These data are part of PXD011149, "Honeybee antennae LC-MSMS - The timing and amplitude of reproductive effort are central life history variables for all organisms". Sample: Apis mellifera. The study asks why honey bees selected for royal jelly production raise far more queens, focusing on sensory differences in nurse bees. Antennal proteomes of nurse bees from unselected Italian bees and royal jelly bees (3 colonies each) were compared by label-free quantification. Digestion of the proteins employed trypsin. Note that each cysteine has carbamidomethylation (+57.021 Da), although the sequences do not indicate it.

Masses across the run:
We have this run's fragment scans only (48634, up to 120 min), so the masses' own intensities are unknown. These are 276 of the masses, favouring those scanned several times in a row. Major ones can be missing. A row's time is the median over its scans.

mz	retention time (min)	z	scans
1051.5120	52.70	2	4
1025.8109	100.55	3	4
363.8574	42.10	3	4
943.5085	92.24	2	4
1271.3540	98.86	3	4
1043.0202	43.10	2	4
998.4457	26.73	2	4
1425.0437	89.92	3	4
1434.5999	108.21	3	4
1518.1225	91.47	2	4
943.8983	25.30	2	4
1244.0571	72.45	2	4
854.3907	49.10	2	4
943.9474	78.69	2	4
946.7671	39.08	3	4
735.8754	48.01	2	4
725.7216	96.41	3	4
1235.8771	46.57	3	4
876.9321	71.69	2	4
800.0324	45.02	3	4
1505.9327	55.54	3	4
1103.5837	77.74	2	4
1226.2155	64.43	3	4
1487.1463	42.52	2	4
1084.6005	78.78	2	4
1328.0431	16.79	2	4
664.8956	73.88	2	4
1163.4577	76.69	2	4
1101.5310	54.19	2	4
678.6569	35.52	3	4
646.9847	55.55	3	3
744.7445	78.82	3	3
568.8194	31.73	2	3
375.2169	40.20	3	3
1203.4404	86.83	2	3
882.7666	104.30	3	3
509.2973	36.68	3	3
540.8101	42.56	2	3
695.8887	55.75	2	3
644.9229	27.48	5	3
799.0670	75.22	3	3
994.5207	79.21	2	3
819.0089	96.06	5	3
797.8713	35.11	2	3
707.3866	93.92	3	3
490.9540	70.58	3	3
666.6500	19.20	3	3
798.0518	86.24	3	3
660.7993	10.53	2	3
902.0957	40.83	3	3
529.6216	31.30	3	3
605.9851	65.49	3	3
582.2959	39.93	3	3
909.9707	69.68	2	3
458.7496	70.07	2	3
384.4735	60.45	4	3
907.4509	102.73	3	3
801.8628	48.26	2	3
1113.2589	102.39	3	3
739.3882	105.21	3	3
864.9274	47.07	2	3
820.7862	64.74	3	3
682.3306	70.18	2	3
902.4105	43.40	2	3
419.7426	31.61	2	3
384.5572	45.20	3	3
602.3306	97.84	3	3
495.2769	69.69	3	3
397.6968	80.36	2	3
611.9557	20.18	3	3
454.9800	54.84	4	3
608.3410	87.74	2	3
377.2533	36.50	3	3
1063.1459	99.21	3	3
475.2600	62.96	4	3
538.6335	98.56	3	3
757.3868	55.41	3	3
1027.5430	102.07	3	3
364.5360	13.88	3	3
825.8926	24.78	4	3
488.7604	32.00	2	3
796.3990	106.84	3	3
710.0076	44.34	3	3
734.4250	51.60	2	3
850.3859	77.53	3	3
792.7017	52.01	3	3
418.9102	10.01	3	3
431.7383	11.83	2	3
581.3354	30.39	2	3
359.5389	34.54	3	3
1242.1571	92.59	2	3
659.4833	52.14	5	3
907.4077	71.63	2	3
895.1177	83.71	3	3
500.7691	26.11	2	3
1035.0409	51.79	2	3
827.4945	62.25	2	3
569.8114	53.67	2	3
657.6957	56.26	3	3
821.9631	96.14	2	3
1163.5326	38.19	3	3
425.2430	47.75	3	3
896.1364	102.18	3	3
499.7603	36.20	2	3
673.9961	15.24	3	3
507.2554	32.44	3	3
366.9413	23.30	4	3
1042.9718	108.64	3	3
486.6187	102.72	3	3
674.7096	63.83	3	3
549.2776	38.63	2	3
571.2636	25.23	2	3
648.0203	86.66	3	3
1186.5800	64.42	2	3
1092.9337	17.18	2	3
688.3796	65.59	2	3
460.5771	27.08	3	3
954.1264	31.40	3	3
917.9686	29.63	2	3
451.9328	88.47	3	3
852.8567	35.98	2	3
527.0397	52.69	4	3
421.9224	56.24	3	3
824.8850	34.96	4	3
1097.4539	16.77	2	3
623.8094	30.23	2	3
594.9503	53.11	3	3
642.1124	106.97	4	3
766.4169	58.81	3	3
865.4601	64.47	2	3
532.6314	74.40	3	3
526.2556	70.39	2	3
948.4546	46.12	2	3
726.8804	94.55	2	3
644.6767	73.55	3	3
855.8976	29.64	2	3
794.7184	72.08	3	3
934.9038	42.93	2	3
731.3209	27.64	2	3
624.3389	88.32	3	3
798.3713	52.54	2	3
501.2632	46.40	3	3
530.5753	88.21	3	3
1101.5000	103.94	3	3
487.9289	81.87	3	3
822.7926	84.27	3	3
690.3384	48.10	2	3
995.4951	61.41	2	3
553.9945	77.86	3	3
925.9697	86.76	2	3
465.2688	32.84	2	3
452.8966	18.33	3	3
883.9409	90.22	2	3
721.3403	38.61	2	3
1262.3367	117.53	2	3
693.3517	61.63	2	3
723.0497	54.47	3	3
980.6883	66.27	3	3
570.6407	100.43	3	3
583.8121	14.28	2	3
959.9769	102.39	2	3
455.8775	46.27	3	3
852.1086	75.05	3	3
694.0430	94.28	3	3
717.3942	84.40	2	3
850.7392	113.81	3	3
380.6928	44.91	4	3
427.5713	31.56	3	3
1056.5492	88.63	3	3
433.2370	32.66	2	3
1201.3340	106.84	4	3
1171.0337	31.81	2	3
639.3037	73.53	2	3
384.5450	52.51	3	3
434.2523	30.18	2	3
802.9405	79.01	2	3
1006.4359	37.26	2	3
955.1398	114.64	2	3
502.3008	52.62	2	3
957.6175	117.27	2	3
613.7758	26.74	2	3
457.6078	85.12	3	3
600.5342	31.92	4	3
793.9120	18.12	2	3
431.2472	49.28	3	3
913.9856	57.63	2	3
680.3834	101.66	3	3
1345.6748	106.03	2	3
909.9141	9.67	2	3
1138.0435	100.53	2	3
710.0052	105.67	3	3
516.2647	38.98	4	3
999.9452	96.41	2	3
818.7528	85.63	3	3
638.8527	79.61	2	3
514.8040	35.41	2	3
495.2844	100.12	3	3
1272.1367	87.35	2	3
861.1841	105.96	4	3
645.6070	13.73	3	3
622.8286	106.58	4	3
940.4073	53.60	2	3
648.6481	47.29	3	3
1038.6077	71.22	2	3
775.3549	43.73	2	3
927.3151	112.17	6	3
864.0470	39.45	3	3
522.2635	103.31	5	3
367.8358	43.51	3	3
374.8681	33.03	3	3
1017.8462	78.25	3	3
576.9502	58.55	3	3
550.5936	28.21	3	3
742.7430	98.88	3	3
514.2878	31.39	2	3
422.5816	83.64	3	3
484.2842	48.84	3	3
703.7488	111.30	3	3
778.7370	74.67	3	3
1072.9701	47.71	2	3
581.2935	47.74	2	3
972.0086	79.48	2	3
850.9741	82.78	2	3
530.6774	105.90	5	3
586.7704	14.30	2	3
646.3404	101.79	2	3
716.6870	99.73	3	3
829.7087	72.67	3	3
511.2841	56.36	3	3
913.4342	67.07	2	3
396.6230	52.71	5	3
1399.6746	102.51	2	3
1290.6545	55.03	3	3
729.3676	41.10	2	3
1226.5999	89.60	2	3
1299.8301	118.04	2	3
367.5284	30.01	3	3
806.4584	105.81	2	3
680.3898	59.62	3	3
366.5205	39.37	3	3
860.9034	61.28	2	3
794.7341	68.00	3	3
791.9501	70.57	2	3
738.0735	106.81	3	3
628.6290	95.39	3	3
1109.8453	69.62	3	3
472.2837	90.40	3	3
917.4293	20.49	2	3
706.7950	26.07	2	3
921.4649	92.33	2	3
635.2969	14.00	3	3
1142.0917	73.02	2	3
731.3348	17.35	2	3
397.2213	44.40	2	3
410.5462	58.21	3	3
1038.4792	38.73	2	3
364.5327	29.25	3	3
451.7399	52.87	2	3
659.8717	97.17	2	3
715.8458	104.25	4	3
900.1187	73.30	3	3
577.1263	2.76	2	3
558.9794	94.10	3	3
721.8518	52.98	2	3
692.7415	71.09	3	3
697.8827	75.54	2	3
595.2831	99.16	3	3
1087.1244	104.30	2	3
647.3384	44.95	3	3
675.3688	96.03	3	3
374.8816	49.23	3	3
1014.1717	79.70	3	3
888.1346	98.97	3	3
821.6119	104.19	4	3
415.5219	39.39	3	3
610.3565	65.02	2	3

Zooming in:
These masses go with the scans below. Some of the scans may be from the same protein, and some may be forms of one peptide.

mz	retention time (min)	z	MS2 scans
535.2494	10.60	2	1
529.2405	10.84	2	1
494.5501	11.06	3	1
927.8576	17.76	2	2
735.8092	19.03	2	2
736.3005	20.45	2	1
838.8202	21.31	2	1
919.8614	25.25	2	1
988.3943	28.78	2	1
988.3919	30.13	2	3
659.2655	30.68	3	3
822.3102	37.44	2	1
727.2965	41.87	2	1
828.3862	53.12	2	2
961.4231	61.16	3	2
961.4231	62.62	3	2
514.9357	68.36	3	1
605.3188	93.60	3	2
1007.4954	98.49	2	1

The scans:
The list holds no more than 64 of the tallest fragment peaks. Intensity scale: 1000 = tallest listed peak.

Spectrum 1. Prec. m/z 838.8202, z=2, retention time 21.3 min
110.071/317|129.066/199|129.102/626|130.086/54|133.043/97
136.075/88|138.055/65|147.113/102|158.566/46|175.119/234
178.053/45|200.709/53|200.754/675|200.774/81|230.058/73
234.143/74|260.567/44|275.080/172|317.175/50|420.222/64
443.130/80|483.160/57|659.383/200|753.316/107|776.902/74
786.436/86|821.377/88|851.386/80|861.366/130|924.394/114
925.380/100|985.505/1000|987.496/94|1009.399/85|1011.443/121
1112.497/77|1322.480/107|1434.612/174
Peak labels:
147.113	y_1 +K
420.222	y_3 +CI
753.316	y_6 +GM(+15.99)E
925.380	y_8 +GD
275.080	b_2 +CN
129.102	y_1-18
130.086	y_1-17
443.130	b_4-17
133.043	a_1
136.075	immonium Y
Peptide: CNQGYEGDGM(+15.99)ECIK (confidence 85%)

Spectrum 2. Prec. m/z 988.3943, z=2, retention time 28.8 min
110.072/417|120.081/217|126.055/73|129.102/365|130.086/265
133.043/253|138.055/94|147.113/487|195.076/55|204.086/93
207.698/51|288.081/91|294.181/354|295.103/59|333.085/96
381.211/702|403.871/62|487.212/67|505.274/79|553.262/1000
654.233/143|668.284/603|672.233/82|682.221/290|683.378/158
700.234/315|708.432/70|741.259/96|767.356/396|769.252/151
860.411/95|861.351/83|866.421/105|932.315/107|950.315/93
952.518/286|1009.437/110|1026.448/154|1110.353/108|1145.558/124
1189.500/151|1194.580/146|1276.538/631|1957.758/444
Peak labels:
147.113	y_1 +K
294.181	y_2 +F
381.211	y_3 +S
553.262	y_5 +GD
668.284	y_6 +D
767.356	y_7 +V
866.421	y_8 +V
1026.448	y_9 +C
1189.500	y_10 +Y
1276.538	y_11 +S
700.234	b_6
950.315	b_8 +SY
1110.353	b_9 +C
129.102	y_1-18
130.086	y_1-17
1009.437	y_9-17
682.221	b_6-18
769.252	b_7-18
932.315	b_8-18
672.233	a_6
288.081	internal DGD
333.085	internal CGD
110.072	immonium H
120.081	immonium F
133.043	immonium C(cam)
Peptide: ETCGDHSYCVVDGDSFK (confidence 99%)

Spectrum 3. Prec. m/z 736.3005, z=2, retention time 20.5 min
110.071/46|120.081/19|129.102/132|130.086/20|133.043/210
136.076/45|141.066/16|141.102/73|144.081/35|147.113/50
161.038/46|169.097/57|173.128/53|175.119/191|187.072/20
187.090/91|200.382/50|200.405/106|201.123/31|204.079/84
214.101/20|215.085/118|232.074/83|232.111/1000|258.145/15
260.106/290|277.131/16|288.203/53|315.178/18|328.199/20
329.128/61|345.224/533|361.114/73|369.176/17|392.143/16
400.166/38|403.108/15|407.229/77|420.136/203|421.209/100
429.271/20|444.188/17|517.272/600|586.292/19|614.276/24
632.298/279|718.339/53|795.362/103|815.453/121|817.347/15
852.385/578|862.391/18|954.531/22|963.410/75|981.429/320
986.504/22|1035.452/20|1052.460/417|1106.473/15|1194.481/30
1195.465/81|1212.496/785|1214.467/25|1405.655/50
Peak labels:
175.119	y_1 +R
288.203	y_2 +I
345.224	y_3 +G
517.272	y_5 +GD
632.298	y_6 +N(+0.98)
795.362	y_7 +Y
852.385	y_8 +G
981.429	y_9 +E
1052.460	y_10 +A
1212.496	y_11 +C
260.106	b_2 +CV
420.136	b_3 +C
328.199	y_3-17
963.410	y_9-18
1194.481	y_11-18
1195.465	y_11-17
133.043	a_1
232.111	a_2
392.143	a_3
187.072	internal EG
204.079	internal CA-28
232.074	internal CA
361.114	internal CAE
136.076	immonium Y
Peptide: CVCAEGYN(+0.98)GDGIR (confidence 99%)

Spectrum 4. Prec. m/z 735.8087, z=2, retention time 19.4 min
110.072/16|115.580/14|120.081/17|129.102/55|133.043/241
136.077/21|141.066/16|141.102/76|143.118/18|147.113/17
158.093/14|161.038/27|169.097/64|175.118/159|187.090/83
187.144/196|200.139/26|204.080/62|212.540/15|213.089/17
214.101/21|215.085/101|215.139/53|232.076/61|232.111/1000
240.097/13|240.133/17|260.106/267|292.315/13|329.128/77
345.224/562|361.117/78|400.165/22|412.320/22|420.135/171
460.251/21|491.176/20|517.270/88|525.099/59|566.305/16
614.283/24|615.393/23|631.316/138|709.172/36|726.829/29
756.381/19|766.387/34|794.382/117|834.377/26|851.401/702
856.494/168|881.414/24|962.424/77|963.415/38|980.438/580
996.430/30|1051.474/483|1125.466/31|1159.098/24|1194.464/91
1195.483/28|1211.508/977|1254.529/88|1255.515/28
Relative to scan 3, the neutral mass is about 0.98 Da lighter. Shared peaks include scan 3's b_2, b_3, y_1, y_3 and y_5. Moved by the same mass: that scan's y_6 to 631.316, y_7 to 794.382, y_8 to 851.401, y_9 to 980.438, y_10 to 1051.474.
Peak labels:
175.118	y_1 +R
345.224	y_3 +GI
460.251	y_4 +D
517.270	y_5 +G
631.316	y_6 +N
794.382	y_7 +Y
851.401	y_8 +G
980.438	y_9 +E
1051.474	y_10 +A
1211.508	y_11 +C
260.106	b_2 +CV
420.135	b_3 +C
491.176	b_4 +A
158.093	y_1-17
614.283	y_6-17
834.377	y_8-17
962.424	y_9-18
963.415	y_9-17
133.043	a_1
232.111	a_2
204.080	internal CA-28
232.076	internal CA
361.117	internal CAE
136.077	immonium Y
Peptide: CVCAEGYNGDGIR (confidence 99%)

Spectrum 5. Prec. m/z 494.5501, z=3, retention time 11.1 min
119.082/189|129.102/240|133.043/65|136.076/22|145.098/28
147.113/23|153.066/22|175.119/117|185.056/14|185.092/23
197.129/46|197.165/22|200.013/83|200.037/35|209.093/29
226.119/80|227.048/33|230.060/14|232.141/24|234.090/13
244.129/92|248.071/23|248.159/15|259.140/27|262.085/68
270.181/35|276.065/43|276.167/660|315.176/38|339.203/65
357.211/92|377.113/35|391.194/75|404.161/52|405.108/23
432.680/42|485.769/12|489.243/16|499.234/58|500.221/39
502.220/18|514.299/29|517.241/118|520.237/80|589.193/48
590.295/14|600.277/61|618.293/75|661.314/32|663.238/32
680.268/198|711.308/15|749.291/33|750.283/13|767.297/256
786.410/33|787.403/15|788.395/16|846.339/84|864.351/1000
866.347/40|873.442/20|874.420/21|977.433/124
Peak labels:
175.119	y_1 +R
276.167	y_2 +T
391.194	y_3 +D
520.237	y_4 +E
680.268	y_5 +C
767.297	y_6 +S
864.351	y_7 +P
432.680	y_7^2+
977.433	y_8 +L
262.085	b_2 +TC
377.113	b_3 +D
618.293	b_5 +KL
259.140	y_2-17
502.220	y_4-18
663.238	y_5-17
749.291	y_6-18
846.339	y_7-18
600.277	b_5-18
234.090	a_2
590.295	a_5
185.092	internal PS
230.060	internal SC-18
244.129	internal DK
248.071	internal SC
276.065	internal CD
357.211	internal DKL
404.161	internal CDK
405.108	internal CED
517.241	internal CDKL
589.193	internal PSCED
133.043	immonium C(cam)
Peptide: TCDKLPSCEDTR (confidence 99%)

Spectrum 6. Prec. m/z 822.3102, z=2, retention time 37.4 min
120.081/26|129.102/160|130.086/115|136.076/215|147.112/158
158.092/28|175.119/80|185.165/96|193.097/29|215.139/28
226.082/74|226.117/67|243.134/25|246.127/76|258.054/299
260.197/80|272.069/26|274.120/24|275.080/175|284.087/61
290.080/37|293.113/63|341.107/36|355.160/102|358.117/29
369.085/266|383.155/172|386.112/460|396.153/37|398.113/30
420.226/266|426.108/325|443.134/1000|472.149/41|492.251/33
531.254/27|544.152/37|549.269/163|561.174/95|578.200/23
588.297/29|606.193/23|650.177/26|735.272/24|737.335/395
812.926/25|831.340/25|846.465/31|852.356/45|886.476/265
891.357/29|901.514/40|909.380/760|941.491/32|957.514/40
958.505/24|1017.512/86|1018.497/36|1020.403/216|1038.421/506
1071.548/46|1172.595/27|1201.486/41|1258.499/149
Relative to scan 1, this peptide measures about 33.02 Da lighter. Shared peaks include scan 1's b_2, y_1 and y_3.
Peak labels:
147.112	y_1 +K
260.197	y_2 +I
420.226	y_3 +C
549.269	y_4 +E
737.335	y_6 +GM
852.356	y_7 +D
909.380	y_8 +G
1038.421	y_9 +E
1201.486	y_10 +Y
1258.499	y_11 +G
275.080	b_2 +CN
386.112	b_3 +Q(-17.03)
443.134	b_4 +G
606.193	b_5 +Y
129.102	y_1-18
130.086	y_1-17
531.254	y_4-18
1020.403	y_9-18
258.054	b_2-17
369.085	b_3-17
426.108	b_4-17
358.117	a_3
578.200	a_5
226.082	internal NQ(-17.03)
246.127	internal CI-28
272.069	internal EC-18
274.120	internal CI
290.080	internal EC
293.113	internal YE
136.076	immonium Y
Peptide: CNQ(-17.03)GYEGDGMECIK (confidence 75%)

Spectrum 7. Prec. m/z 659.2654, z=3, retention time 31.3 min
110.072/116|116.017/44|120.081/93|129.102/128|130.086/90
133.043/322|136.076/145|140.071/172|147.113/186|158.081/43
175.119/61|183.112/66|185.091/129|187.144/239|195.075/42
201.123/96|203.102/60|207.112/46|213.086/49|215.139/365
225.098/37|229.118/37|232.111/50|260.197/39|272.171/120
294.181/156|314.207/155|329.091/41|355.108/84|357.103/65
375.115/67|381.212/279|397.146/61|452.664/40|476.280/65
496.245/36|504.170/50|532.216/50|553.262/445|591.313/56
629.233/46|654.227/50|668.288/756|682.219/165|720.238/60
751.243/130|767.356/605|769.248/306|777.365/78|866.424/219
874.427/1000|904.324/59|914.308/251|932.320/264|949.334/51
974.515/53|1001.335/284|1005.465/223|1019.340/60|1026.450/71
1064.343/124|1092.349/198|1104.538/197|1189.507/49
Same neutral mass as scan 2, in a different charge state, but 3 min later. Shared peaks include that scan's y_2, y_3, y_5, y_6, y_7, y_8, y_9 and y_10.
Peak labels:
147.113	y_1 +K
294.181	y_2 +F
381.212	y_3 +S
553.262	y_5 +GD
668.288	y_6 +D
767.356	y_7 +V
866.424	y_8 +V
1026.450	y_9 +C
1189.507	y_10 +Y
129.102	y_1-18
130.086	y_1-17
213.086	b_2-18
682.219	b_6-18
932.320	b_8-18
1092.349	b_9-18
203.102	a_2
225.098	internal HS
375.115	internal DGDS
397.146	internal GDHS
110.072	immonium H
120.081	immonium F
133.043	immonium C(cam)
136.076	immonium Y
Peptide: ETCGDHSYCVVDGDSFK (confidence 99%)

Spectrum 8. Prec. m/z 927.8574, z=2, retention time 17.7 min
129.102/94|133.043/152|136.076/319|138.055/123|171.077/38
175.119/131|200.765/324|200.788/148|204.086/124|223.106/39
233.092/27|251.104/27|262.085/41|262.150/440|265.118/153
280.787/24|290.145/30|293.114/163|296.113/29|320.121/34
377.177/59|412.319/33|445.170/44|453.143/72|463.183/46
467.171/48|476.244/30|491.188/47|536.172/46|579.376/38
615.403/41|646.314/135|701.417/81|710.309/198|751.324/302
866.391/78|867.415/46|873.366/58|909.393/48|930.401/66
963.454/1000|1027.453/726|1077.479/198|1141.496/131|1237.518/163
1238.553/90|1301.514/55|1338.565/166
Peak labels:
175.119	y_1 +R
262.150	y_2 +S
377.177	y_3 +D
476.244	y_4 +V
710.309	y_6 +SM(+15.99)
873.366	y_7 +Y
930.401	y_8 +G
1027.453	y_9 +P
1141.496	y_10 +N
1301.514	y_11 +C
293.114	b_2 +YE
453.143	b_3 +C
646.314	y_6-64
963.454	y_9-64
1237.518	y_11-64
1338.565	y_12-64
536.172	b_4-18
265.118	a_2
223.106	internal YS-28
233.092	internal YS-18
251.104	internal YS
262.085	internal CT
133.043	immonium C(cam)
136.076	immonium Y
Peptide: YECTCNPGYSM(+15.99)VDSR (confidence 99%)

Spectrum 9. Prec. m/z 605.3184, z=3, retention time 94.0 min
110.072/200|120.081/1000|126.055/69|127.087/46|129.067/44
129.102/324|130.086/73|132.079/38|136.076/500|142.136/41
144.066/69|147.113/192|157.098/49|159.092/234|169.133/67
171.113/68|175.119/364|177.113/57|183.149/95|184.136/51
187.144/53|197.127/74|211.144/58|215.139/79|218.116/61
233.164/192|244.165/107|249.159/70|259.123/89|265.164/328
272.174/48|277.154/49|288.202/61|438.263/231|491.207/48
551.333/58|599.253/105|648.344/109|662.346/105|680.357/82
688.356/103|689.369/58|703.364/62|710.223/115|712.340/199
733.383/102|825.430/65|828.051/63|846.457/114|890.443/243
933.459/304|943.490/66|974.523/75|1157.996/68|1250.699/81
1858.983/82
Peak labels:
175.119	y_1 +R
288.202	y_2 +L
648.344	y_6
890.443	y_8 +NQ
599.253	b_5
712.340	b_6 +L
825.430	b_7 +L
110.072	immonium H
120.081	immonium F
Peptide: HEANFLLVNQGMATLR (confidence 90%)

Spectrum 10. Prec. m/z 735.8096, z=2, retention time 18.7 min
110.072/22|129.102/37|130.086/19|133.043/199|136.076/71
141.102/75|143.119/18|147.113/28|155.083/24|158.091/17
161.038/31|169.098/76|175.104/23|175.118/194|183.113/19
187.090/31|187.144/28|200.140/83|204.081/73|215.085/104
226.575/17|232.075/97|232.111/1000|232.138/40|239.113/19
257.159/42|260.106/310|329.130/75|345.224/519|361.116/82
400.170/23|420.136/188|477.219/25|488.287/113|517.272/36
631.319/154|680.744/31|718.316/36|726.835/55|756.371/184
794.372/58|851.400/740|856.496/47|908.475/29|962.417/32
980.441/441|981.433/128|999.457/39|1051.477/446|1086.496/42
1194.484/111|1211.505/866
The same precursor as scan 4. The peaks in common include scan 4's y_3, y_5, y_6, y_7, y_8, y_9, y_10 and y_11.
Peak labels:
175.118	y_1 +R
345.224	y_3 +GI
517.272	y_5 +GD
631.319	y_6 +N
794.372	y_7 +Y
851.400	y_8 +G
980.441	y_9 +E
1051.477	y_10 +A
1211.505	y_11 +C
260.106	b_2 +CV
420.136	b_3 +C
158.091	y_1-17
1194.484	y_11-17
133.043	a_1
232.111	a_2
204.081	internal CA-28
232.075	internal CA
361.116	internal CAE
136.076	immonium Y
Peptide: CVCAEGYNGDGIR (confidence 99%)

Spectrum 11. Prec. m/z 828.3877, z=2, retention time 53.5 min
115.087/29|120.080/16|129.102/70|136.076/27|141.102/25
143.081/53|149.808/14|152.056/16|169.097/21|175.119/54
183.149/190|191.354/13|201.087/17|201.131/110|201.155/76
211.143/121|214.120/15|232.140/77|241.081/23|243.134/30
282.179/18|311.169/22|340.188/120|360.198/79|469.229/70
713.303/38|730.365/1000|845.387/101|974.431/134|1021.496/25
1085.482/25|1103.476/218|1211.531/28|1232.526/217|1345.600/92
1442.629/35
Peak labels:
175.119	y_1 +R
232.140	y_2 +G
360.198	y_3 +Q
730.365	y_6 +PCI
845.387	y_7 +D
974.431	y_8 +E
1103.476	y_9 +E
1232.526	y_10 +E
1345.600	y_11 +L
143.081	b_1 +(+43.01)-V
214.120	b_2 +A
311.169	b_3 +P
115.087	a_1
141.102	internal AP-28
169.097	internal AP
183.149	internal PL-28
211.143	internal PL
243.134	internal LE
282.179	internal APL
340.188	internal PLE
469.229	internal PLEE
Peptide: (+43.01)-VAPLEEEDPCIQGR (confidence 90%)

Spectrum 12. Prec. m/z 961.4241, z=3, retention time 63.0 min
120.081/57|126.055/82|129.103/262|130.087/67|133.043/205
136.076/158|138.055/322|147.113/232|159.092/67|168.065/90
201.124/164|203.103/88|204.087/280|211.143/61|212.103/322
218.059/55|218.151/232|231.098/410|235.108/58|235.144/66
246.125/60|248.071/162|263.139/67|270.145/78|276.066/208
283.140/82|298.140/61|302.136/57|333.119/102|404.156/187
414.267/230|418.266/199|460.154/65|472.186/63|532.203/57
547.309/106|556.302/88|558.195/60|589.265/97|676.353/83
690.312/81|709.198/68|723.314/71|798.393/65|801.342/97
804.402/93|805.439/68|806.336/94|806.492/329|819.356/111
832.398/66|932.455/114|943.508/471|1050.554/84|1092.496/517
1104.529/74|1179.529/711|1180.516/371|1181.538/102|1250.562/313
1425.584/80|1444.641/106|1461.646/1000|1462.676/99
Peak labels:
147.113	y_1 +K
218.151	y_2 +A
418.266	y_4 +SL
547.309	y_5 +E
676.353	y_6 +E
804.402	y_7 +Q
932.455	y_8 +Q
1092.496	y_9 +C
1179.529	y_10 +S
1250.562	y_11 +A
1461.646	y_13 +PN
231.098	b_2 +TE
690.312	b_6
819.356	b_7 +E
129.103	y_1-18
130.087	y_1-17
201.124	y_2-17
1444.641	y_13-17
801.342	b_7-18
203.103	a_2
212.103	internal PN
248.071	internal SC
276.066	internal CD
283.140	internal PNA
133.043	immonium C(cam)
Peptide: TEVSCLEVDICDPNASCQQEESLAK (confidence 99%)

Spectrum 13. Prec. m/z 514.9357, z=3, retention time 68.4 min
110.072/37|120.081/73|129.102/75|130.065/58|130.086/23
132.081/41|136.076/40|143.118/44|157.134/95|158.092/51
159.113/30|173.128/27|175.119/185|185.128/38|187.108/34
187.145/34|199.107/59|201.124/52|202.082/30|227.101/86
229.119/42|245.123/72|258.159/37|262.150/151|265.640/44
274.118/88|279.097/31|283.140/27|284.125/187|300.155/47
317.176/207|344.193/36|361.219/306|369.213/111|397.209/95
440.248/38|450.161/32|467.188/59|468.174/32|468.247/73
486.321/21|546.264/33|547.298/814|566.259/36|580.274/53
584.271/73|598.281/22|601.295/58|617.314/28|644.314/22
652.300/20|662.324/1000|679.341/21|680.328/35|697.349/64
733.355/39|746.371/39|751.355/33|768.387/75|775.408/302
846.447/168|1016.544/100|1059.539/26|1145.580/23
Peak labels:
175.119	y_1 +R
262.150	y_2 +S
361.219	y_3 +V
547.298	y_4 +W
662.324	y_5 +D
775.408	y_6 +I
846.447	y_7 +A
1016.544	y_9 +GL
187.108	b_2 +VS
584.271	b_6
697.349	b_7 +L
768.387	b_8 +A
158.092	y_1-17
245.123	y_2-17
344.193	y_3-17
265.640	y_4-17^2+
644.314	y_5-18
283.140	b_3-18
284.125	b_3-17
566.259	b_6-18
679.341	b_7-18
680.328	b_7-17
751.355	b_8-17
159.113	a_2
157.134	internal LA-28
185.128	internal LA
199.107	internal PE-28
201.124	internal ID-28
202.082	internal SN
227.101	internal PE
229.119	internal ID
300.155	internal EGL
397.209	internal PEGL
468.247	internal PEGLA
Peptide: VSNPEGLAIDWVSR (confidence 99%)

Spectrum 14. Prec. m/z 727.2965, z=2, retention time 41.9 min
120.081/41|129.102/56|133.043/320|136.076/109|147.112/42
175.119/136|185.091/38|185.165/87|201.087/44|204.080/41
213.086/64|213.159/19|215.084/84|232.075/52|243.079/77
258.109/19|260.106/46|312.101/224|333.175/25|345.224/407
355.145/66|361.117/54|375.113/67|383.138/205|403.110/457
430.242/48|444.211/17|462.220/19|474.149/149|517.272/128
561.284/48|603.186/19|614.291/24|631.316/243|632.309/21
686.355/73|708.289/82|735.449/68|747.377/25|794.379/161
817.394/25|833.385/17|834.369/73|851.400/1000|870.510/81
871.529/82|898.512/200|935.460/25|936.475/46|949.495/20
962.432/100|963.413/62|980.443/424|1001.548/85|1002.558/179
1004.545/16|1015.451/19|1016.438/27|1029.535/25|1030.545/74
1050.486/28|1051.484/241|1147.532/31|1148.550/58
Peak labels: no assignments
Peptide: no confident match

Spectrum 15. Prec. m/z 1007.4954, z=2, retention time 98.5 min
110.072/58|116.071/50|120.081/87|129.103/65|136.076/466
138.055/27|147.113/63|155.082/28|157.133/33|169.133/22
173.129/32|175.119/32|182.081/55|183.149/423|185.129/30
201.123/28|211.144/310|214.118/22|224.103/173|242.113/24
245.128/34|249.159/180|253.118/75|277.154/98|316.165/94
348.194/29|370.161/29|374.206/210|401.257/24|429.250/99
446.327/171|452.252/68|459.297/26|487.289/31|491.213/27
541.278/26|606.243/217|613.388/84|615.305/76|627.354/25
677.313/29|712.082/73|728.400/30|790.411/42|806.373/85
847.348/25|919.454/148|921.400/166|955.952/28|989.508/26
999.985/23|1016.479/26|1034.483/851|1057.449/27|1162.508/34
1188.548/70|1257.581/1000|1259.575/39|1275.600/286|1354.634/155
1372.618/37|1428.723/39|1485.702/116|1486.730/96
Peak labels:
182.081	y_1 +Y
253.118	y_2 +A
211.144	b_2 +IP
429.250	b_4 +FA
627.354	b_6 +PT
790.411	b_7 +Y
919.454	b_8 +E
1034.483	b_9 +D
1188.548	b_11 +PG
1275.600	b_12 +S
348.194	y_3-18
1016.479	b_9-18
1257.581	b_12-18
1354.634	b_13-18
183.149	a_2
401.257	a_4
155.082	internal PG
157.133	internal IA-28
185.129	internal IA
224.103	internal PGS-18
242.113	internal PGS
245.128	internal PF
249.159	internal IY-28
277.154	internal IY
316.165	internal PFA
374.206	internal PIY
452.252	internal PGSPI
487.289	internal PIYI
491.213	internal PTYE
606.243	internal PTYED
120.081	immonium F
136.076	immonium Y
Peptide: IPFAPTYEDPGSPIYIAY (confidence 99%)

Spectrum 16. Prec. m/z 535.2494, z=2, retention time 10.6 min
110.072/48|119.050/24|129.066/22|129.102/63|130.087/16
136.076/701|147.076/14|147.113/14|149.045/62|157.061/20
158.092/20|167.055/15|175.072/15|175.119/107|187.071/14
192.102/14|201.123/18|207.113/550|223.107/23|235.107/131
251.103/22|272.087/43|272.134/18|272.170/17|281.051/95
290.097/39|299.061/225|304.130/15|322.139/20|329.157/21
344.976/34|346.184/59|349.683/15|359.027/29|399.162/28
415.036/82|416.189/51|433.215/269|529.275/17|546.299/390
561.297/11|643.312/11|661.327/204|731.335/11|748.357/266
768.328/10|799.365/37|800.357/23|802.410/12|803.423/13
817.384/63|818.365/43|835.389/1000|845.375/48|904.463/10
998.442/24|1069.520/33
Peak labels:
175.119	y_1 +R
346.184	y_3 +GN
433.215	y_4 +S
546.299	y_5 +I
661.327	y_6 +D
748.357	y_7 +S
835.389	y_8 +S
235.107	b_2 +AY
322.139	b_3 +S
158.092	y_1-17
272.134	y_2-17
329.157	y_3-17
416.189	y_4-17
529.275	y_5-17
643.312	y_6-18
731.335	y_7-17
817.384	y_8-18
818.365	y_8-17
304.130	b_3-18
207.113	a_2
147.076	internal SS-28
157.061	internal SS-18
175.072	internal SS
201.123	internal IS
223.107	internal YS-28
251.103	internal YS
272.087	internal SSD-18
290.097	internal SSD
136.076	immonium Y
Peptide: AYSSDISGNR (confidence 99%)

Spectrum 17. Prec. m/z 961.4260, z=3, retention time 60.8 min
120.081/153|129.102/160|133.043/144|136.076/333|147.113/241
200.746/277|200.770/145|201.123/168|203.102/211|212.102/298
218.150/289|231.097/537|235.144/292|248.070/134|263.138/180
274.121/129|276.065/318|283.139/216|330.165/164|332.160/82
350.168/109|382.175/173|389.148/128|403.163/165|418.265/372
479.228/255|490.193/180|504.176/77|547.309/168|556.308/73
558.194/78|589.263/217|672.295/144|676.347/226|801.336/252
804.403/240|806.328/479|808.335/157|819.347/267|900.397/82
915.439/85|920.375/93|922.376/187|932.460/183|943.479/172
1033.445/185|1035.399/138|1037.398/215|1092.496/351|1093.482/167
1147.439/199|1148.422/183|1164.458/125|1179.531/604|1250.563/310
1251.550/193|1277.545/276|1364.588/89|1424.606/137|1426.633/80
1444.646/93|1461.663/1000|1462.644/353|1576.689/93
The same precursor as scan 12, but 2 min earlier. The peaks in common include scan 12's y_5, y_6, y_7, y_8, y_9, y_10, y_11 and y_13.
Peak labels:
147.113	y_1 +K
218.150	y_2 +A
418.265	y_4 +SL
547.309	y_5 +E
676.347	y_6 +E
804.403	y_7 +Q
932.460	y_8 +Q
1092.496	y_9 +C
1179.531	y_10 +S
1250.563	y_11 +A
1461.663	y_13 +PN
1576.689	y_14 +D
231.097	b_2 +TE
330.165	b_3 +V
819.347	b_7
1033.445	b_9 +VD
129.102	y_1-18
201.123	y_2-17
915.439	y_8-17
1444.646	y_13-17
672.295	b_6-18
801.336	b_7-18
203.102	a_2
212.102	internal PN
248.070	internal SC
274.121	internal CL
276.065	internal CD
283.139	internal PNA
389.148	internal DIC
403.163	internal CLE
490.193	internal SCLE
504.176	internal DICD
133.043	immonium C(cam)
Peptide: TEVSCLEVDICDPNASCQQEESLAK (confidence 99%)

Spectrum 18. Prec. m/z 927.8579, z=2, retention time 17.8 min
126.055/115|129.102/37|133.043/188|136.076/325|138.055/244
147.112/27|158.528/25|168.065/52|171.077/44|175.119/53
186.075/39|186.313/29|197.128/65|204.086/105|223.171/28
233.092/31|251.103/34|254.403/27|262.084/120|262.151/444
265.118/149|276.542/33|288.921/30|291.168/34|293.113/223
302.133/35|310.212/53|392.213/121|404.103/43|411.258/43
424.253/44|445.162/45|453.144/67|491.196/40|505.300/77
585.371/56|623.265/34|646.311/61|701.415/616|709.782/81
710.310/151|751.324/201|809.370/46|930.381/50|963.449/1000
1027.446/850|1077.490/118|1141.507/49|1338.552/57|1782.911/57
Same precursor as scan 8 and at about the same time. The peaks in common include scan 8's b_2, b_3, y_1, y_2, y_6, y_8, y_9 and y_10.
Peak labels:
175.119	y_1 +R
262.151	y_2 +S
710.310	y_6
930.381	y_8 +GY
1027.446	y_9 +P
1141.507	y_10 +N
293.113	b_2 +YE
453.144	b_3 +C
646.311	y_6-64
963.449	y_9-64
1077.490	y_10-64
265.118	a_2
302.133	internal VDS
133.043	immonium C(cam)
136.076	immonium Y
Peptide: YECTCNPGYSM(+15.99)VDSR (confidence 99%)

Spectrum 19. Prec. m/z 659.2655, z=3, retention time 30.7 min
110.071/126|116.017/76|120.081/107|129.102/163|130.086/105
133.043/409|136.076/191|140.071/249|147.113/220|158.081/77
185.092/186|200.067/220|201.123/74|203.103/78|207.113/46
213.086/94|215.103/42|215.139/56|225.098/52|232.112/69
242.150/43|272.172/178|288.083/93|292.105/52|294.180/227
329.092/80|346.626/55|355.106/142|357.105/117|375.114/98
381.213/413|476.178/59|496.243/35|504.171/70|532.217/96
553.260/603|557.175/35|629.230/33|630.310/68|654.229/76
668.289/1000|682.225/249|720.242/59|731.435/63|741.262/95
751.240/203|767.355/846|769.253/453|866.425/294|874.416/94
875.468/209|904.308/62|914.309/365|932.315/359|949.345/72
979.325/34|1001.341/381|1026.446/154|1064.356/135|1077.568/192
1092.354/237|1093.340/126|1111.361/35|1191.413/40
Same precursor as scan 7. The peaks in common include that scan's y_1, y_2, y_3, y_5, y_6, y_7, y_8 and y_9.
Peak labels:
147.113	y_1 +K
294.180	y_2 +F
381.213	y_3 +S
496.243	y_4 +D
553.260	y_5 +G
668.289	y_6 +D
767.355	y_7 +V
866.425	y_8 +V
1026.446	y_9 +C
129.102	y_1-18
130.086	y_1-17
213.086	b_2-18
682.225	b_6-18
769.253	b_7-18
932.315	b_8-18
1092.354	b_9-18
1191.413	b_10-18
203.103	a_2
215.103	internal VD
225.098	internal HS
288.083	internal DGD
375.114	internal DGDS
110.071	immonium H
120.081	immonium F
133.043	immonium C(cam)
136.076	immonium Y
Peptide: ETCGDHSYCVVDGDSFK (confidence 99%)

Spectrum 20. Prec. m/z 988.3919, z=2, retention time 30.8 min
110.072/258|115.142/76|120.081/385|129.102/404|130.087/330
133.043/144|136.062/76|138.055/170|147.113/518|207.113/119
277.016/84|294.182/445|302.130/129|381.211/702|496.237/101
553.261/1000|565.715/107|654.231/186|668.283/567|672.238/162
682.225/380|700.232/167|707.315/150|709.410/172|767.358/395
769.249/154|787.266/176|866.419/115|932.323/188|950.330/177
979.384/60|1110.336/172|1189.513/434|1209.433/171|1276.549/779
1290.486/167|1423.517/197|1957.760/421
Same precursor as scan 2, but 2 min later. Recurring here: scan 2's y_2, y_3, y_5, y_6, y_7, y_8, y_10 and y_11.
Peak labels:
147.113	y_1 +K
294.182	y_2 +F
381.211	y_3 +S
496.237	y_4 +D
553.261	y_5 +G
668.283	y_6 +D
767.358	y_7 +V
866.419	y_8 +V
1189.513	y_10 +YC
1276.549	y_11 +S
707.315	y_12^2+ +H
700.232	b_6
787.266	b_7 +S
950.330	b_8 +Y
1209.433	b_10 +CV
1423.517	b_12 +VD
129.102	y_1-18
130.087	y_1-17
682.225	b_6-18
769.249	b_7-18
932.323	b_8-18
1290.486	b_11-18
672.238	a_6
979.384	prec-18^2+
110.072	immonium H
120.081	immonium F
133.043	immonium C(cam)
Peptide: ETCGDHSYCVVDGDSFK (confidence 99%)

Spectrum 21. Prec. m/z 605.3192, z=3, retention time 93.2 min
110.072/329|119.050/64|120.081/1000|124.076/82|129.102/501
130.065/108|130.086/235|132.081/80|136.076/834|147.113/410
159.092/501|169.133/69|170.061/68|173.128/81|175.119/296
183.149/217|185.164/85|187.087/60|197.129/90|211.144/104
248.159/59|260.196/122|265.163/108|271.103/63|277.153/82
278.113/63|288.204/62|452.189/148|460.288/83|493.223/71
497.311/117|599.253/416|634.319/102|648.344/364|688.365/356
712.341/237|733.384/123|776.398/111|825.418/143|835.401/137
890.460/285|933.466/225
Same precursor as scan 9. The peaks in common include that scan's b_5, b_6, b_7, y_1, y_2, y_6 and y_8.
Peak labels:
175.119	y_1 +R
288.204	y_2 +L
460.288	y_4 +AT
648.344	y_6 +GM
776.398	y_7 +Q
890.460	y_8 +N
452.189	b_4
599.253	b_5 +F
712.341	b_6 +L
825.418	b_7 +L
110.072	immonium H
120.081	immonium F
Peptide: HEANFLLVNQGMATLR (confidence 99%)

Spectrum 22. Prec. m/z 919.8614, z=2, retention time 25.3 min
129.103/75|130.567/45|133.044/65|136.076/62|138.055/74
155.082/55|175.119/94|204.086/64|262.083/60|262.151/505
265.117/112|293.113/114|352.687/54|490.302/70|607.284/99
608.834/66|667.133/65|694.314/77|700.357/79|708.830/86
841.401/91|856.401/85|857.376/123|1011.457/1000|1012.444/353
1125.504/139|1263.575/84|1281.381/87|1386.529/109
Relative to scan 8, this peptide measures about 15.99 Da lighter. Recurring here: that scan's b_2, y_1 and y_2. Moved by the same mass: scan 8's y_6 to 694.314, y_7 to 857.376, y_9 to 1011.457, y_10 to 1125.504.
Peak labels:
175.119	y_1 +R
262.151	y_2 +S
607.284	y_5 +MVD
694.314	y_6 +S
857.376	y_7 +Y
1011.457	y_9 +PG
1125.504	y_10 +N
293.113	b_2 +YE
265.117	a_2
155.082	internal PG
262.083	internal CT
133.044	immonium C(cam)
136.076	immonium Y
Peptide: YECTCNPGYSMVDSR (confidence 99%)

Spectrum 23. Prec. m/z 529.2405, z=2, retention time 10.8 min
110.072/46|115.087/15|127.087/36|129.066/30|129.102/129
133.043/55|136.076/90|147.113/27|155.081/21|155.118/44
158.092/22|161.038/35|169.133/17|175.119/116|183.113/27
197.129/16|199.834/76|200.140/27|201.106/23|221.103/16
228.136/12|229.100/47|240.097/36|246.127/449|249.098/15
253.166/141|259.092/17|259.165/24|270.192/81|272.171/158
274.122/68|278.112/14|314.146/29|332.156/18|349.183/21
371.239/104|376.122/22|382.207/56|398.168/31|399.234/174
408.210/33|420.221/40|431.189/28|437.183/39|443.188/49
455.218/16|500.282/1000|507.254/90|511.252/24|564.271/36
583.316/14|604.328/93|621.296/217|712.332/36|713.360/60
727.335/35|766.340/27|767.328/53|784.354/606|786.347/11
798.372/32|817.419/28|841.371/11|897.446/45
Peak labels:
175.119	y_1 +R
349.183	y_3 +SS
420.221	y_4 +A
507.254	y_5 +S
621.296	y_6 +N
784.354	y_7 +Y
897.446	y_8 +L
274.122	b_2 +CL
437.183	b_3 +Y
158.092	y_1-17
332.156	y_3-17
766.340	y_7-18
767.328	y_7-17
133.043	a_1
246.127	a_2
136.076	immonium Y
Peptide: CLYNSASSR (confidence 99%)

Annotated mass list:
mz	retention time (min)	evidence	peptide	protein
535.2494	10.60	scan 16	AYSSDISGNR	LOW QUALITY PROTEIN: nidogen-2 (A0A7M7L2C4)
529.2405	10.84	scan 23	CLYNSASSR	LOW QUALITY PROTEIN: nidogen-2 (A0A7M7L2C4)
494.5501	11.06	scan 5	TCDKLPSCEDTR	LOW QUALITY PROTEIN: nidogen-2 (A0A7M7L2C4)
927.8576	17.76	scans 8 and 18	YECTCNPGYSM(+15.99)VDSR	LOW QUALITY PROTEIN: nidogen-2 (A0A7M7L2C4)
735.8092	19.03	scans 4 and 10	CVCAEGYNGDGIR	LOW QUALITY PROTEIN: nidogen-2 (A0A7M7L2C4)
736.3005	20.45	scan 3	CVCAEGYN(+0.98)GDGIR	LOW QUALITY PROTEIN: nidogen-2 (A0A7M7L2C4)
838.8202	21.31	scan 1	CNQGYEGDGM(+15.99)ECIK	LOW QUALITY PROTEIN: nidogen-2 (A0A7M7L2C4)
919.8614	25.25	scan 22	YECTCNPGYSMVDSR	LOW QUALITY PROTEIN: nidogen-2 (A0A7M7L2C4)
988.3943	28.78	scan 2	ETCGDHSYCVVDGDSFK	LOW QUALITY PROTEIN: nidogen-2 (A0A7M7L2C4)
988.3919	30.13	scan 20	ETCGDHSYCVVDGDSFK	LOW QUALITY PROTEIN: nidogen-2 (A0A7M7L2C4)
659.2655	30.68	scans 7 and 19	ETCGDHSYCVVDGDSFK	LOW QUALITY PROTEIN: nidogen-2 (A0A7M7L2C4)
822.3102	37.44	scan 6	CNQ(-17.03)GYEGDGMECIK (uncertain)	LOW QUALITY PROTEIN: nidogen-2 (A0A7M7L2C4), if the peptide is right
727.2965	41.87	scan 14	unassigned	-
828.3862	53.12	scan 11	(+43.01)-VAPLEEEDPCIQGR	LOW QUALITY PROTEIN: nidogen-2 (A0A7M7L2C4)
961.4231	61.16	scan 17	TEVSCLEVDICDPNASCQQEESLAK	LOW QUALITY PROTEIN: nidogen-2 (A0A7M7L2C4)
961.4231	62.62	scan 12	TEVSCLEVDICDPNASCQQEESLAK	LOW QUALITY PROTEIN: nidogen-2 (A0A7M7L2C4)
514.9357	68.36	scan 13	VSNPEGLAIDWVSR	LOW QUALITY PROTEIN: nidogen-2 (A0A7M7L2C4)
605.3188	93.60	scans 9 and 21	HEANFLLVNQGMATLR	LOW QUALITY PROTEIN: nidogen-2 (A0A7M7L2C4)
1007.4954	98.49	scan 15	IPFAPTYEDPGSPIYIAY	LOW QUALITY PROTEIN: nidogen-2 (A0A7M7L2C4)

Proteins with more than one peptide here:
- Scans 1, 2, 3, 4, 5, 7, 8, 9, 10, 11, 12, 13, 15, 16, 17, 18, 19, 20, 21, 22 and 23: 12 peptides of LOW QUALITY PROTEIN: nidogen-2 (LOC408797, A0A7M7L2C4). These scans cover residues 623-653, 712-723, 921-959, 991-1014, 1043-1055, 1148-1181, 1197-1206 and 1224-1237 of its 1454 residues. Scan 6 may belong here too.